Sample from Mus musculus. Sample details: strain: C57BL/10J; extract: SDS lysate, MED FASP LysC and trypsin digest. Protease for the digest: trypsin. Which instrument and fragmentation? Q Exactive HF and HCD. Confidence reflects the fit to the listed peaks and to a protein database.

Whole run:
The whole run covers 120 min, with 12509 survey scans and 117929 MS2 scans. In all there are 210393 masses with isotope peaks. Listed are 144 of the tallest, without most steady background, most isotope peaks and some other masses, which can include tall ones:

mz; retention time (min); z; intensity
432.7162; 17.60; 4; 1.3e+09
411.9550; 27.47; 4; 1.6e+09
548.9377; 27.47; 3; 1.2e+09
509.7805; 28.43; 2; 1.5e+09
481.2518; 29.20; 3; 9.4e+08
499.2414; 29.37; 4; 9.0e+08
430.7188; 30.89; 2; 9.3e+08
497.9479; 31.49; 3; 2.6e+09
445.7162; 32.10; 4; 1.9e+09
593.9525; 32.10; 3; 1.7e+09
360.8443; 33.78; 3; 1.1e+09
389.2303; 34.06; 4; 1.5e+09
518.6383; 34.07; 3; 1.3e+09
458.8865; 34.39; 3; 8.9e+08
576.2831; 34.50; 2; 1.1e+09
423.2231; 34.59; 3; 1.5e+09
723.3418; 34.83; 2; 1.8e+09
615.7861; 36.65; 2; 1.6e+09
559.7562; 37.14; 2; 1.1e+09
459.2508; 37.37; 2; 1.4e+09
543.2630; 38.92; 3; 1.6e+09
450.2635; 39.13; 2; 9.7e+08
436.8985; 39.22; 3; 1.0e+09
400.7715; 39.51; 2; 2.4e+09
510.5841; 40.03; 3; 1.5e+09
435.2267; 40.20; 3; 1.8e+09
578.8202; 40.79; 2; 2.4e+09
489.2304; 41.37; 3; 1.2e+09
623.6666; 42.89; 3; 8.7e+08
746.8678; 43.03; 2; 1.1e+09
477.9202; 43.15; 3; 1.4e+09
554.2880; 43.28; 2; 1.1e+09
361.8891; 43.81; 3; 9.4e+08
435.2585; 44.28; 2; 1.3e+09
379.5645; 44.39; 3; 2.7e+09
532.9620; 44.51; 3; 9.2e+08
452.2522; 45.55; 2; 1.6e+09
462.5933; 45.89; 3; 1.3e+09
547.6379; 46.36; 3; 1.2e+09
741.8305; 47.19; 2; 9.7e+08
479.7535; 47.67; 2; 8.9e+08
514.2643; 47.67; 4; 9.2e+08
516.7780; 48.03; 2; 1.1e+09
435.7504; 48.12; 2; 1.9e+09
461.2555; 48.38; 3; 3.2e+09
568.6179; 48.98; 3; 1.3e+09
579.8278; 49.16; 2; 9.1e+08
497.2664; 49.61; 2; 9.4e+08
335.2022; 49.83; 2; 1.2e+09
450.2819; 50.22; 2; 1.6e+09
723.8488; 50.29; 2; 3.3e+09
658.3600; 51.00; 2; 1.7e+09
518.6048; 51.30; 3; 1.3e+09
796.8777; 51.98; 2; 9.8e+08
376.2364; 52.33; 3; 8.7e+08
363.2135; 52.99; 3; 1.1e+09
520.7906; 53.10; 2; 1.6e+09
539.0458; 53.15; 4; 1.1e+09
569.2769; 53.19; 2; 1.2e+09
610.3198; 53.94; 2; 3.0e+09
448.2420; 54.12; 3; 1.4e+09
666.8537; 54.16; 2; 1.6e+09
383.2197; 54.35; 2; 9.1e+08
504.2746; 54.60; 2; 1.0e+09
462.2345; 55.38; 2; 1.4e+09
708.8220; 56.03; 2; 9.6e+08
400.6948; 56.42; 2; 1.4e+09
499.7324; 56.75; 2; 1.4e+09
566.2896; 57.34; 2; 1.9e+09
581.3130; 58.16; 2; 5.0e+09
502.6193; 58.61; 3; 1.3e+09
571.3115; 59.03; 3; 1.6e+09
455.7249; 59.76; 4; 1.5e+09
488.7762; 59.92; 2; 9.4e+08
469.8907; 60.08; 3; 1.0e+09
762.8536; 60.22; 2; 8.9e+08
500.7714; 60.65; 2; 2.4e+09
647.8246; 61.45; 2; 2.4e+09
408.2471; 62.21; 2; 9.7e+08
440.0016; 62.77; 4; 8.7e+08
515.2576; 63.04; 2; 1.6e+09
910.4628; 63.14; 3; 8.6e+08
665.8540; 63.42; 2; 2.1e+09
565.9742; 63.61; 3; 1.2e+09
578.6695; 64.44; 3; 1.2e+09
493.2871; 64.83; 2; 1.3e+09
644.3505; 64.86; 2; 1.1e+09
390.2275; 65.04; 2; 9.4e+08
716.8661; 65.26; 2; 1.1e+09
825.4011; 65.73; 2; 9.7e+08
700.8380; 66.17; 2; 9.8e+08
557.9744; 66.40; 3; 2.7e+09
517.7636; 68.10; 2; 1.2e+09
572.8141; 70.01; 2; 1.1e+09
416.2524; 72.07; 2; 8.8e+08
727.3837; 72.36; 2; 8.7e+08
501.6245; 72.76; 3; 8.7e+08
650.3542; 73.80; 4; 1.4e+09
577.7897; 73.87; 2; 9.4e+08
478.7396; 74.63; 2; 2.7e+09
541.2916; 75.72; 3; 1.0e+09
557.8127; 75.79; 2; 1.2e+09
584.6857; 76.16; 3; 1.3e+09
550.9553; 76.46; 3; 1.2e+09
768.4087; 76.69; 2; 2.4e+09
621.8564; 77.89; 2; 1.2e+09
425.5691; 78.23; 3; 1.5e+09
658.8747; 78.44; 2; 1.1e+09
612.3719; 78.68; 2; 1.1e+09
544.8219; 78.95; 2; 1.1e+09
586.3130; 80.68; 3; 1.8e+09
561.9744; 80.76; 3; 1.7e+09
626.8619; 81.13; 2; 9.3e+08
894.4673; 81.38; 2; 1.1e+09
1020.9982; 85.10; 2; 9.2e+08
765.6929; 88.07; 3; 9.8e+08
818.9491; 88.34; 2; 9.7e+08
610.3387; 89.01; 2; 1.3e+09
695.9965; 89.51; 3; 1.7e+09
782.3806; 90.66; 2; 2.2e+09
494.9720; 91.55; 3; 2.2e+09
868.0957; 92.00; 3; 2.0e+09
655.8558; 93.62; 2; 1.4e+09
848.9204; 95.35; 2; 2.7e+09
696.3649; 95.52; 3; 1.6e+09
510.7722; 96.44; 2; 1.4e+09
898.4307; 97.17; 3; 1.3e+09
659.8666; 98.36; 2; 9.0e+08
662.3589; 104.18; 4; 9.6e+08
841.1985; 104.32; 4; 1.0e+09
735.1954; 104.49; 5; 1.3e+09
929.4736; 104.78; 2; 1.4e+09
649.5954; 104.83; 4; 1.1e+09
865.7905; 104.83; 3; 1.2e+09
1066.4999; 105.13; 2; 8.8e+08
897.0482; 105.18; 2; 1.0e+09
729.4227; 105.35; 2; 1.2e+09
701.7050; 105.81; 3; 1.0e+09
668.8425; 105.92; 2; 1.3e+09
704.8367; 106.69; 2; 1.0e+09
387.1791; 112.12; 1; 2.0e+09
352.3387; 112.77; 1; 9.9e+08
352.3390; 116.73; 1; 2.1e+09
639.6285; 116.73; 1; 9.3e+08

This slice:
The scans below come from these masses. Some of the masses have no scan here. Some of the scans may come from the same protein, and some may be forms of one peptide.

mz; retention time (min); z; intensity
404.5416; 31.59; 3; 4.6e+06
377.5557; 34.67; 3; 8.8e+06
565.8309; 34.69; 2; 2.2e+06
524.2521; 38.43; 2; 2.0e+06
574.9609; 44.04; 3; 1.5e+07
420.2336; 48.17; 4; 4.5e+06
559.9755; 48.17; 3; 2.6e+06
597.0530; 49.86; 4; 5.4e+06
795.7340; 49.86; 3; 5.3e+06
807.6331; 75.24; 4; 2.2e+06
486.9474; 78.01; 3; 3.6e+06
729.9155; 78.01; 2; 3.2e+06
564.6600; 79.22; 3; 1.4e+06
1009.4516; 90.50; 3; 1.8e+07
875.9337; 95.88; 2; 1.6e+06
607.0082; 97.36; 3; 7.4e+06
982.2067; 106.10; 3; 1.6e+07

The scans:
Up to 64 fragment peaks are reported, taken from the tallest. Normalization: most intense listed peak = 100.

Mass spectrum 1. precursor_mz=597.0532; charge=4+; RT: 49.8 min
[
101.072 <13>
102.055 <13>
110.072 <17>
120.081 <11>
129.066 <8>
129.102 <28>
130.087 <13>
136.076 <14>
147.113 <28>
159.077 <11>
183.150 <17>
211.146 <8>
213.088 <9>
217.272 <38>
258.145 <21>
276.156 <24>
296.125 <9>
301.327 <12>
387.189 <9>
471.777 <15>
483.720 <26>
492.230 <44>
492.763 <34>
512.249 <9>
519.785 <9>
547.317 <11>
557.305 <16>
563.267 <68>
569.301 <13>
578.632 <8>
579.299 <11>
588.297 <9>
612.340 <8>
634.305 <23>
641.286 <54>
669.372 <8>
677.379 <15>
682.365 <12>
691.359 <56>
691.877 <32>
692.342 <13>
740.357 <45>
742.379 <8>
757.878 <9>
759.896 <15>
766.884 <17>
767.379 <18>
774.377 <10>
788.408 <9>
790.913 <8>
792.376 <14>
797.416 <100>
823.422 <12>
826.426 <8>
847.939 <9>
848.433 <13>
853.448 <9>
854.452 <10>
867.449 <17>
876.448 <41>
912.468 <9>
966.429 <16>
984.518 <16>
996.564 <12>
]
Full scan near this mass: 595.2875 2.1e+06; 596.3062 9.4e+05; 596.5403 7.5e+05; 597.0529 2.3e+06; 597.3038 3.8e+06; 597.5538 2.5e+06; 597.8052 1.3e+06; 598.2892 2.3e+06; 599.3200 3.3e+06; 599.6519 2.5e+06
What each peak is: y1+ 147.113, y2+ 276.156, y4+ 492.230, y5+ 563.267, y6+ 634.305, y8+ 792.376, y15++ 766.884, y16++ 823.422, b4+ 512.249, b5+ 641.286, b6+ 740.357, b7+ 853.448, b10++ 612.340, b14++ 797.416, b15++ 847.939, b16++ 876.448, y1-H2O+ 129.102, y1-NH3+ 130.087, y2-H2O+ 258.145, y3-H2O+ 387.189, y15-H2O++ 757.878, b12-H2O++ 682.365, b14-H2O++ 788.408, b16-H2O++ 867.449, GA-CO internal 101.072, GA internal 129.066, GT internal 159.077, PD internal 213.088, imm E 102.055, b15++ iso1 848.433
Proposed peptides:
- RPEEEVLTLRGTPDTGAASEEK (confident)
From: Eukaryotic translation initiation factor 5B (Eif5b, Q05D44)

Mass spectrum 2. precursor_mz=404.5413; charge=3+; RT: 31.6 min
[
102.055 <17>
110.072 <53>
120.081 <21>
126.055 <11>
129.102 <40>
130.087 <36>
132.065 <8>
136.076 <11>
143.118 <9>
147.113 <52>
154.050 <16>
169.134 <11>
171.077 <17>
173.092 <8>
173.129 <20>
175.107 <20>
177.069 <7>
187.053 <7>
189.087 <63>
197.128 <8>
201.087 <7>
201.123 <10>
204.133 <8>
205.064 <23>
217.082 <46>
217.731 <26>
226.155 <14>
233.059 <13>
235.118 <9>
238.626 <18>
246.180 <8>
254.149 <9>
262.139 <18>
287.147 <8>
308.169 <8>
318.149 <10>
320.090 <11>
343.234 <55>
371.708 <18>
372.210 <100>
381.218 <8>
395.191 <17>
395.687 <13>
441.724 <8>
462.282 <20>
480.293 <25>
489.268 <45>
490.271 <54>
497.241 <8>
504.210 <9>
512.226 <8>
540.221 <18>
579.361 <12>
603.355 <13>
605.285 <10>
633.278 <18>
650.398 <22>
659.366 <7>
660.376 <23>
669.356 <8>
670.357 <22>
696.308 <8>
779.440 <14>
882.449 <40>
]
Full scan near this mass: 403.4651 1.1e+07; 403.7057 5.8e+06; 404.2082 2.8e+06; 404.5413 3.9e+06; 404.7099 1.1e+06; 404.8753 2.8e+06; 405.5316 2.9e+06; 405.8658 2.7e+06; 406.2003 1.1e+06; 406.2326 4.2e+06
What each peak is: y1+ 147.113, y2+ 246.180, y3+ 343.234, y4+ 480.293, y5+ 579.361, y6+ 650.398, y7+ 779.440, y8+ 882.449, y8++ 441.724, b2+ 201.123, y1-H2O+ 129.102, y1-NH3+ 130.087, y4-H2O+ 462.282, y7-H2O++ 381.218, y9-H2O++ 497.241, a2+ 173.129, AVH internal 308.169, SEC internal 320.090, imm E 102.055, imm H 110.072
Proposed peptides:
- ISECEAVHPVK (confident)
From: Malonyl-CoA decarboxylase, mitochondrial (Mlycd, Q99J39)

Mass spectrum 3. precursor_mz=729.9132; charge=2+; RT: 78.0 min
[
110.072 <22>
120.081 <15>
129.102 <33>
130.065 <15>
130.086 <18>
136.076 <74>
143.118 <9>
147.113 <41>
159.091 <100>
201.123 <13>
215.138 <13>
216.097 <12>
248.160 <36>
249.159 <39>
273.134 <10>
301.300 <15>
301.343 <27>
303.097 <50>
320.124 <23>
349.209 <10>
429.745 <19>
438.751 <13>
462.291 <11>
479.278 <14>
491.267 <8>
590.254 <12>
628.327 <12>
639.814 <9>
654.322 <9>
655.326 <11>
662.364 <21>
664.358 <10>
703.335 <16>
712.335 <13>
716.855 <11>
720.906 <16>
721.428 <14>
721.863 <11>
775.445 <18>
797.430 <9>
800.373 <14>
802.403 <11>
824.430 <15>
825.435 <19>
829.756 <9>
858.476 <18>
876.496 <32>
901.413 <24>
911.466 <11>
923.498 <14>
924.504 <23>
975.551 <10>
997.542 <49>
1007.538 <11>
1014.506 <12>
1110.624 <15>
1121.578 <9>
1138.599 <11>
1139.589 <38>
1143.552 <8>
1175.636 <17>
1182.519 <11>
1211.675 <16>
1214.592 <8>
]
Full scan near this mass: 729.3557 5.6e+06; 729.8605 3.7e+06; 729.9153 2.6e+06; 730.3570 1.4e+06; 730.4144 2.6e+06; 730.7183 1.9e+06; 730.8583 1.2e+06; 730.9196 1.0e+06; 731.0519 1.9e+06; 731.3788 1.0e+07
What each peak is: y1+ 147.113, y2+ 248.160, y3+ 349.209, y4+ 462.291, y6+ 664.358, y8+ 876.496, y8++ 438.751, b9+ 997.542, b10+ 1110.624, b11+ 1211.675, y1-H2O+ 129.102, y1-NH3+ 130.086, y8-H2O++ 429.745, precursor-H2O++ 720.906
Proposed peptides:
- NALRQVLSDLTTK (probable)
From: Ufm1-specific protease 2 (Ufsp2, Q99K23)
Looks chimeric with: RLATYGITVAELTGDHQLCK/3 at m/z 730.38, with y4+ 491.267, y5+ 628.327, b6+ 662.364, b7+ 775.445, y7+ 800.373, y8+ 901.413, y9+ 1014.506, y10+ 1143.552, b11+ 1175.636

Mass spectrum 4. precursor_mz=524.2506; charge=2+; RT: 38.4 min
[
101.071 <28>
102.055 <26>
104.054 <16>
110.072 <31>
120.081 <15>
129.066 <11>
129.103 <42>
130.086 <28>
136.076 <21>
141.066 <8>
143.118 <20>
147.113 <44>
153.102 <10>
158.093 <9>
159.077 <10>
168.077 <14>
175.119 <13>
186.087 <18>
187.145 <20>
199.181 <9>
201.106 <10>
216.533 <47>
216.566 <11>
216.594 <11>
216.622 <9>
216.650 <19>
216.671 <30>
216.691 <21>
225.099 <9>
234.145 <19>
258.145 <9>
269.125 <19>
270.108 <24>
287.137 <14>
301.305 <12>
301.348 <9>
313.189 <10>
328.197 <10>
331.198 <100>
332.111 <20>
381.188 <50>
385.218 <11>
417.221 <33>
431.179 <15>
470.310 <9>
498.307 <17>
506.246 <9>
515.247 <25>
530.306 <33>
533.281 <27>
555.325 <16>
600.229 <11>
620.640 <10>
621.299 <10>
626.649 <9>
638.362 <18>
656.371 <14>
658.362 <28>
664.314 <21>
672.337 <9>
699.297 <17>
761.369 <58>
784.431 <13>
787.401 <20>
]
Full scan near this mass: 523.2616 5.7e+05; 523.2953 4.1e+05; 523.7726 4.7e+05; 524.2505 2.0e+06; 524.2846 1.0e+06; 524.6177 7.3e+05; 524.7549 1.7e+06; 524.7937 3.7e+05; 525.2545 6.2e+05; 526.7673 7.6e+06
What each peak is: y1+ 147.113, y2+ 234.145, y3+ 331.198, y5+ 533.281, y6+ 664.314, y7+ 761.369, y7++ 381.188, b2+ 186.087, b3+ 287.137, y1-H2O+ 129.103, y1-NH3+ 130.086, y3-H2O+ 313.189, b2-H2O+ 168.077, b3-H2O+ 269.125, b3-NH3+ 270.108, b6-H2O+ 600.229, b7-H2O+ 699.297, a1+ 101.071, a2+ 158.093, precursor-H2O++ 515.247, GT-H2O internal 141.066, GT internal 159.077, PMC internal 332.111, PMCV internal 431.179, imm M 104.054
Proposed peptides:
- QGTPMCVPSK (confident)
From: Eukaryotic translation initiation factor 5B (Eif5b, Q05D44)

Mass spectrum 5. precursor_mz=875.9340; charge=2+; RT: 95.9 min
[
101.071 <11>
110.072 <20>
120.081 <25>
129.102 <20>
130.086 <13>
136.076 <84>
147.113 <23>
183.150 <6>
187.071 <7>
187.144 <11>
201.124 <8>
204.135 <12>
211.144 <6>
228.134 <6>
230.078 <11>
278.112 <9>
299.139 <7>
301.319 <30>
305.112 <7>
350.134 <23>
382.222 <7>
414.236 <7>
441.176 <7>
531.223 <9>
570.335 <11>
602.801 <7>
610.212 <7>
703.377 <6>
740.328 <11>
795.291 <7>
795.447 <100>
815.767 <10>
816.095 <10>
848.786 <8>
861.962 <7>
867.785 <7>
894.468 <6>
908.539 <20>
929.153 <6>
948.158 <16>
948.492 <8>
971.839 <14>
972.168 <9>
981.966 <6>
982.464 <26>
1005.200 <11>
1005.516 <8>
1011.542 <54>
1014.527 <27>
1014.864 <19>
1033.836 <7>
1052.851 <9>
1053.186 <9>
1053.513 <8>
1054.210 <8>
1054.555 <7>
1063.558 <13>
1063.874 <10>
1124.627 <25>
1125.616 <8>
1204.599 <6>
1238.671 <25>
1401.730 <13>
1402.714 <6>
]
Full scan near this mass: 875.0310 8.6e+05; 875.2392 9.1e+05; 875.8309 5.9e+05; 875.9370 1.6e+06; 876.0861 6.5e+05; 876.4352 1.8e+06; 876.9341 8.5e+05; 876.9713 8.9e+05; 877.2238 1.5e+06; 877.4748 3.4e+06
What each peak is: y4+ 414.236, y5+ 570.335, y7+ 795.447, y8+ 908.539, y9+ 1011.542, y10+ 1124.627, y11+ 1238.671, y12+ 1401.730, b2+ 187.071, b3+ 350.134, b6+ 740.328, b5-NH3+ 610.212, LP-CO internal 183.150, LP internal 211.144, NL internal 228.134, YN internal 278.112, PQR internal 382.222, YYN internal 441.176, imm Q 101.071, imm Y 136.076
Proposed peptides:
- DAYYNLCLPQRPNAL (confident)
From: Ufm1-specific protease 2 (Ufsp2, Q99K23)

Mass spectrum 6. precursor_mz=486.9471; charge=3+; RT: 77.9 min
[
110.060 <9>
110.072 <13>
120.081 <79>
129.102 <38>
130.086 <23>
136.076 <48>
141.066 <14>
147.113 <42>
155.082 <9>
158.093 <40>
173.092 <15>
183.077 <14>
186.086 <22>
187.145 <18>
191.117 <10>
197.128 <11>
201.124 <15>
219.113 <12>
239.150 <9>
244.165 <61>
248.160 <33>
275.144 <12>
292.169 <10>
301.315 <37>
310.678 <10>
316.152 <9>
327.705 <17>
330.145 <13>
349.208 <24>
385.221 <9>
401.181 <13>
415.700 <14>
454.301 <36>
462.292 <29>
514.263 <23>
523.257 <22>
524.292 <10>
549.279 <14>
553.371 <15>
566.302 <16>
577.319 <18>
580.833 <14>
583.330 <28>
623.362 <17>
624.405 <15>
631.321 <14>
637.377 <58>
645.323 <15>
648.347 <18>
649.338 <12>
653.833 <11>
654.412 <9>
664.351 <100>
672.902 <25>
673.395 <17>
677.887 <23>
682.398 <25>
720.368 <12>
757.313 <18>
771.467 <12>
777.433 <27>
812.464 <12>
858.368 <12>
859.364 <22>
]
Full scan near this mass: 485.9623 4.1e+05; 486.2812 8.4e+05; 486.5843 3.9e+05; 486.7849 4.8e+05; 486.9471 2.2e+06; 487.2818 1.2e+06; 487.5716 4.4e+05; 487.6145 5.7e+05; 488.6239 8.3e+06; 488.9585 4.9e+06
The same neutral mass as scan 3, in a different charge state and at about the same time. The peaks in common include that scan's y1+, y2+, y3+, y4+ and y6+.
What each peak is: y1+ 147.113, y2+ 248.160, y3+ 349.208, y4+ 462.292, y5+ 577.319, y6+ 664.351, y7+ 777.433, y10++ 580.833, y11++ 637.377, b2+ 186.086, b5+ 583.330, b5++ 292.169, b6+ 682.398, y1-H2O+ 129.102, y1-NH3+ 130.086, b5-NH3+ 566.302, b12-NH3++ 648.347, a2+ 158.093, LSD internal 316.152
Proposed peptides:
- NALRQVLSDLTTK (confident)
From: Ufm1-specific protease 2 (Ufsp2, Q99K23)

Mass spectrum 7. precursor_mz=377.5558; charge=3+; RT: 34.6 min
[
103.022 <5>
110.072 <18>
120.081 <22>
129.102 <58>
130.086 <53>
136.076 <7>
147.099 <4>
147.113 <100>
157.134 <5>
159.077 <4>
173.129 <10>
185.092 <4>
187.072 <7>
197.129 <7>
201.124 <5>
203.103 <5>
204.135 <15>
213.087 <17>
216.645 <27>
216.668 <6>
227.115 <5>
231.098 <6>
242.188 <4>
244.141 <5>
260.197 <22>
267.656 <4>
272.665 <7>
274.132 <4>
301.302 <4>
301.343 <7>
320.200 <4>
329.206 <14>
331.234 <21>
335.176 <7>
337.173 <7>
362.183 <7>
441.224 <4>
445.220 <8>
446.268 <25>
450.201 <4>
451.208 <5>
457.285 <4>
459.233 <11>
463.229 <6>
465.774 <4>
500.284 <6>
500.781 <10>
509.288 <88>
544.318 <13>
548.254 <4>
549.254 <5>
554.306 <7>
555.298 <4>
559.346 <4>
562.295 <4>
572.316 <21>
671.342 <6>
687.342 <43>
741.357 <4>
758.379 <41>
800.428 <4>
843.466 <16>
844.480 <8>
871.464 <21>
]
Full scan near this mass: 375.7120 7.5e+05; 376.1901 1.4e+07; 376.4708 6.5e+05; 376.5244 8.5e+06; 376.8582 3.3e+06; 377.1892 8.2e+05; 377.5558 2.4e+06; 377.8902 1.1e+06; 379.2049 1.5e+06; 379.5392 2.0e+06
What each peak is: y1+ 147.113, y2+ 260.197, y3+ 331.234, y5+ 559.346, y8++ 465.774, y9++ 509.288, b2+ 201.124, b5+ 572.316, b7+ 800.428, b8+ 871.464, y1-H2O+ 129.102, y1-NH3+ 130.086, y2-H2O+ 242.188, y9-H2O++ 500.284, b5-H2O+ 554.306, a2+ 173.129, a5+ 544.318, a8+ 843.466, DA-CO internal 159.077, DA internal 187.072, SR internal 244.141, SRQS internal 459.233
Proposed peptides:
- ISRQSIDALK (confident)
From: Eukaryotic translation initiation factor 5B (Eif5b, Q05D44)

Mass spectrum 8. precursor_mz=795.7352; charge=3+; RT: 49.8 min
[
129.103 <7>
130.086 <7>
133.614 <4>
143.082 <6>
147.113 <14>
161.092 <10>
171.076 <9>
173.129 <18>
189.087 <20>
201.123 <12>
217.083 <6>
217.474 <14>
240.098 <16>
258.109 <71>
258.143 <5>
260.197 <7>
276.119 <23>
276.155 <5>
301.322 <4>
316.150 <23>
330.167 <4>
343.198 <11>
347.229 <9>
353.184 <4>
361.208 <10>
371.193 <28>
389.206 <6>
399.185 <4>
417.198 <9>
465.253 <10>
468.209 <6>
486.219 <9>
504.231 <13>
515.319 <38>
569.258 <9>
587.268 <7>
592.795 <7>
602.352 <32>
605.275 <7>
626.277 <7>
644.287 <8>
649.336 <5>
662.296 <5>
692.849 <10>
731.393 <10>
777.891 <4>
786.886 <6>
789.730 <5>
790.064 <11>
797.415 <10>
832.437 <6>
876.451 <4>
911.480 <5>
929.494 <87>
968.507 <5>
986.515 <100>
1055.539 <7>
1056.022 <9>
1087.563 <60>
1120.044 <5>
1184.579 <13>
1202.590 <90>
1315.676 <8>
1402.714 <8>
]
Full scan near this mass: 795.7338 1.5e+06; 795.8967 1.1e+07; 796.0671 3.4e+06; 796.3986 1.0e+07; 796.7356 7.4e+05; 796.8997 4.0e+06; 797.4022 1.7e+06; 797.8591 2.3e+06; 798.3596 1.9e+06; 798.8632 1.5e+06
Same neutral mass as scan 1, in a different charge state and at about the same time. Shared peaks include scan 1's b14++, b16++, y1+ and y2+.
What each peak is: y1+ 147.113, y2+ 276.155, b14++ 797.415, b16++ 876.451, b21++ 1120.044, y1-H2O+ 129.103, y1-NH3+ 130.086, y2-H2O+ 258.143, b13-NH3++ 731.393, precursor-H2O+++ 789.730, precursor-NH3+++ 790.064
Proposed peptides:
- RPEEEVLTLRGTPDTGAASEEK (possible)
From: Eukaryotic translation initiation factor 5B (Eif5b, Q05D44), if the peptide is right
Looks chimeric with: STSIDTGPTESPASLK/2 at m/z 795.90, with b2+ 189.087, y2+ 260.197, b3+ 276.119, y3+ 347.229, b4+ 389.206, b5+ 504.231, y5+ 515.319, y6+ 602.352, b6+ 605.275, b7+ 662.296, y8+ 832.437, y9+ 929.494, y10+ 986.515, y11+ 1087.563, y12+ 1202.590, y13+ 1315.676, y14+ 1402.714

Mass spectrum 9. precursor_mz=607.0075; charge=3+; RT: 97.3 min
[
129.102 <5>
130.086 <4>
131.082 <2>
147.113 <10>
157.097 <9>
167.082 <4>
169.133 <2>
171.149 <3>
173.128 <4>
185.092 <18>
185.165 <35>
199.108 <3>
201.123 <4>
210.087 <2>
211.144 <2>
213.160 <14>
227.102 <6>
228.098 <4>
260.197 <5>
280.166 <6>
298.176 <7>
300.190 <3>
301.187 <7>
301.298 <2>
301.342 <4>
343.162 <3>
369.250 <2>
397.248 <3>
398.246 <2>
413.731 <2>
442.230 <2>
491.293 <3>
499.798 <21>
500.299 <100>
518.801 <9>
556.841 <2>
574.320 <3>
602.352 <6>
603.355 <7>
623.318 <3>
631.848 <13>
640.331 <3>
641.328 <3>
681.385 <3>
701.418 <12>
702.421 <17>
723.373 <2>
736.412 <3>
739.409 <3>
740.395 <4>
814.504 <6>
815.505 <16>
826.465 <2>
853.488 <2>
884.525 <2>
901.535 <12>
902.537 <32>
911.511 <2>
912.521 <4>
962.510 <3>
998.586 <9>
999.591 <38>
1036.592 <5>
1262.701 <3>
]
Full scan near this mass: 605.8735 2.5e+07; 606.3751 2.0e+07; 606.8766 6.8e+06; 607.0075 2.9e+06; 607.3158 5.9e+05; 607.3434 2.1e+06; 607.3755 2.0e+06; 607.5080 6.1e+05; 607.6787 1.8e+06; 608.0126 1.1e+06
What each peak is: y1+ 147.113, y3+ 301.187, y7+ 826.465, y7++ 413.731, y9+ 1036.592, y9++ 518.801, y11+ 1262.701, y11++ 631.848, y12++ 681.385, y1-H2O+ 129.102, y1-NH3+ 130.086, y4-NH3+ 397.248, y10-H2O++ 574.320, b3-H2O+ 228.098, a2+ 131.082
Proposed peptides:
- GTSIVVPEPLHFQLPGK (probable)
From: Ufm1-specific protease 2 (Ufsp2, Q99K23)
Looks chimeric with: VLPSIVNEVLK/2 at m/z 605.87, with b2+ 213.160, y2+ 260.197, y5+ 602.352, y6+ 701.418, y7+ 814.504, y8+ 901.535, y9+ 998.586

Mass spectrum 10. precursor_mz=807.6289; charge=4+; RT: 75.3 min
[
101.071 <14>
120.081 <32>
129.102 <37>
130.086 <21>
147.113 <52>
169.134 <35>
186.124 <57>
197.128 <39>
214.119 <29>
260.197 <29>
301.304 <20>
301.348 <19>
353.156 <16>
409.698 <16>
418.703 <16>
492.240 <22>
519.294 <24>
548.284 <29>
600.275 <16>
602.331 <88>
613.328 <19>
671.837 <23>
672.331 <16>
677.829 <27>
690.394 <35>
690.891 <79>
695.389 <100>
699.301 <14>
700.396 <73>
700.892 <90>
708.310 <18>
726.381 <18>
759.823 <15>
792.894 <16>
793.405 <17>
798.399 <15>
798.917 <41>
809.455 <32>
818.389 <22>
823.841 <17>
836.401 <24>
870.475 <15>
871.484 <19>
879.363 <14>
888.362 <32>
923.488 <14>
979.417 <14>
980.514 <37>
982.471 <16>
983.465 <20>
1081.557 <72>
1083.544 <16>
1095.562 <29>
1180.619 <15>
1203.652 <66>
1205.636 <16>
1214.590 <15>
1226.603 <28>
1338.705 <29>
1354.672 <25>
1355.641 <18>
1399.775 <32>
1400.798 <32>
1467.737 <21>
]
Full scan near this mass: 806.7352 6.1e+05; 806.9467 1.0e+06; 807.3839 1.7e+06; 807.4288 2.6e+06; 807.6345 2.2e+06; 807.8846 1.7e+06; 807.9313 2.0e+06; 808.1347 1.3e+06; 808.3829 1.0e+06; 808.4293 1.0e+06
What each peak is: y1+ 147.113, y2+ 260.197, y5+ 613.328, y7+ 809.455, y8+ 923.488, y9+ 980.514, y10+ 1081.557, y11+ 1180.619, y13+ 1338.705, b7+ 836.401, b7++ 418.703, b8+ 983.465, b8++ 492.240, b10++ 600.275, b12++ 708.310, b13++ 759.823, b14++ 823.841, b15++ 888.362, y1-H2O+ 129.102, y1-NH3+ 130.086, b6-H2O++ 353.156, b7-H2O+ 818.389, b7-H2O++ 409.698, b12-H2O++ 699.301, b15-H2O++ 879.363, b17-H2O++ 979.417, imm Q 101.071, imm F 120.081
Proposed peptides:
- EHGRNELFTDSECQEISAVTGNPVHESLK at M+1 (confident)
From: Malonyl-CoA decarboxylase, mitochondrial (Mlycd, Q99J39)

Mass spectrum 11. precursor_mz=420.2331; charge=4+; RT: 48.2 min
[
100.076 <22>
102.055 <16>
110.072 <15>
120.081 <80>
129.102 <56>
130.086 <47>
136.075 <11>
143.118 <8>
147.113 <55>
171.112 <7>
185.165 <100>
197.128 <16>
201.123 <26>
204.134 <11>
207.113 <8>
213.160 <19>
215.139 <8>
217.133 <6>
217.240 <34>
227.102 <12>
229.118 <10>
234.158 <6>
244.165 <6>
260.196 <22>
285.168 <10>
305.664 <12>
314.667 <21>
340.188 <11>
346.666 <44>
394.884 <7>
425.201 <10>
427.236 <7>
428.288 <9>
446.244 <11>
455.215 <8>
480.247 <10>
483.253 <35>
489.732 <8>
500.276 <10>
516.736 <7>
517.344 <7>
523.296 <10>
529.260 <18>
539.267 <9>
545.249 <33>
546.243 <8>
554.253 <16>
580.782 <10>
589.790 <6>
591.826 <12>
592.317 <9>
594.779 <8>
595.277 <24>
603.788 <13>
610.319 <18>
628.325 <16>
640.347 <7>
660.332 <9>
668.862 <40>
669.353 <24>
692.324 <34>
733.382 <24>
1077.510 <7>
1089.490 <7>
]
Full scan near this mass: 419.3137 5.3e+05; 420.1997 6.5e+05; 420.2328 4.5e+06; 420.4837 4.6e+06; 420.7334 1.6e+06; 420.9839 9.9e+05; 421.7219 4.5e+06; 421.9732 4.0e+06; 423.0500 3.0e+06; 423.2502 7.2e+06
What each peak is: y1+ 147.113, y2+ 260.196, y9++ 523.296, y10++ 591.826, y10+++ 394.884, y11++ 640.347, y11+++ 427.236, y12++ 668.862, y12+++ 446.244, y13++ 733.382, b2+ 213.160, b12++ 660.332, y1-H2O+ 129.102, y1-NH3+ 130.086, b9-H2O++ 500.276, a2+ 185.165, imm E 102.055, imm H 110.072
Proposed peptides:
- LVEGPHVREMNGVLK (confident)
From: Malonyl-CoA decarboxylase, mitochondrial (Mlycd, Q99J39)

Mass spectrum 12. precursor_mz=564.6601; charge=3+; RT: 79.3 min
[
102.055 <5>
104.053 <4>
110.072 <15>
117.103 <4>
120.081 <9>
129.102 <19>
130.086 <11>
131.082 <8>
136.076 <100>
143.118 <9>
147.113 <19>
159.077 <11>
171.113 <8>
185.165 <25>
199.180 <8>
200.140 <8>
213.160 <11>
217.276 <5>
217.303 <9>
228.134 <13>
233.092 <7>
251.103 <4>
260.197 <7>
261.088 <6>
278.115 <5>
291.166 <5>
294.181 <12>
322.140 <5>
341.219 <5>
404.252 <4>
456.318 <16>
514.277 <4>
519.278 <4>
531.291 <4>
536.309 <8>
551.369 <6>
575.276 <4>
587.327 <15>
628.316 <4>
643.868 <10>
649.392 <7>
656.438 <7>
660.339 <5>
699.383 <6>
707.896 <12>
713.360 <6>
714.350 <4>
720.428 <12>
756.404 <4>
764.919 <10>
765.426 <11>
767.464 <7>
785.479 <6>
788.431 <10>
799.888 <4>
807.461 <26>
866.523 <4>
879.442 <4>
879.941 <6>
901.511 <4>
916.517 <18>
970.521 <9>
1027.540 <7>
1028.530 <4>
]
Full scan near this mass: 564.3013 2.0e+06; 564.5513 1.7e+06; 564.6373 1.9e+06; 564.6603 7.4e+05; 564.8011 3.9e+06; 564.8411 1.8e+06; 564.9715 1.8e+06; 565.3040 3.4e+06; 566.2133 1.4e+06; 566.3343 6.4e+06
What each peak is: y1+ 147.113, y5+ 519.278, y7+ 713.360, y10+ 1028.530, b5+ 551.369, b7+ 767.464, b8+ 866.523, y1-H2O+ 129.102, y1-NH3+ 130.086, b15-NH3++ 764.919, imm H 110.072, b15-NH3++ iso1 765.426
Proposed peptides:
- LRAPIICVLGHVDTGK (probable)
From: Eukaryotic translation initiation factor 5B (Eif5b, Q05D44)

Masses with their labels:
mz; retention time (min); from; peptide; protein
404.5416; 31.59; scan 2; ISECEAVHPVK; Mlycd
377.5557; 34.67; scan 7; ISRQSIDALK; Eif5b
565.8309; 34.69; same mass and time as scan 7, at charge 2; ISRQSIDALK; Eif5b
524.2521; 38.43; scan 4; QGTPMCVPSK; Eif5b
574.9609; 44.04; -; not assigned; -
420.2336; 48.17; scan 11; LVEGPHVREMNGVLK; Mlycd
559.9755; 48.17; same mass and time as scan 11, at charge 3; LVEGPHVREMNGVLK; Mlycd
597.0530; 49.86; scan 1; RPEEEVLTLRGTPDTGAASEEK; Eif5b
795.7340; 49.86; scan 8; RPEEEVLTLRGTPDTGAASEEK (uncertain); Eif5b, if the peptide is right
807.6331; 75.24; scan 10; EHGRNELFTDSECQEISAVTGNPVHESLK at M+1; Mlycd
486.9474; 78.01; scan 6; NALRQVLSDLTTK; Ufsp2
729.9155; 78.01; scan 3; NALRQVLSDLTTK; Ufsp2
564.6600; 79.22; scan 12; LRAPIICVLGHVDTGK; Eif5b
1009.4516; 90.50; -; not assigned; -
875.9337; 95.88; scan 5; DAYYNLCLPQRPNAL; Ufsp2
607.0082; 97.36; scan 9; GTSIVVPEPLHFQLPGK; Ufsp2
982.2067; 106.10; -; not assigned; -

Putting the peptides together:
- Scans 1, 4, 7 and 12: 4 peptides of Eukaryotic translation initiation factor 5B (Eif5b, Q05D44). These scans cover residues 276-297, 625-640, 1117-1126 and 1182-1191 of its 1216 residues. Scan 8 may belong here too.
- Scans 2, 10 and 11: 3 peptides of Malonyl-CoA decarboxylase, mitochondrial (Mlycd, Q99J39). These scans cover residues 168-182, 211-221 and 347-375 of its 492 residues.
- Scans 3, 5, 6 and 9: 3 peptides of Ufm1-specific protease 2 (Ufsp2, Q99K23). These scans cover residues 27-39, 182-198 and 447-461 of its 461 residues.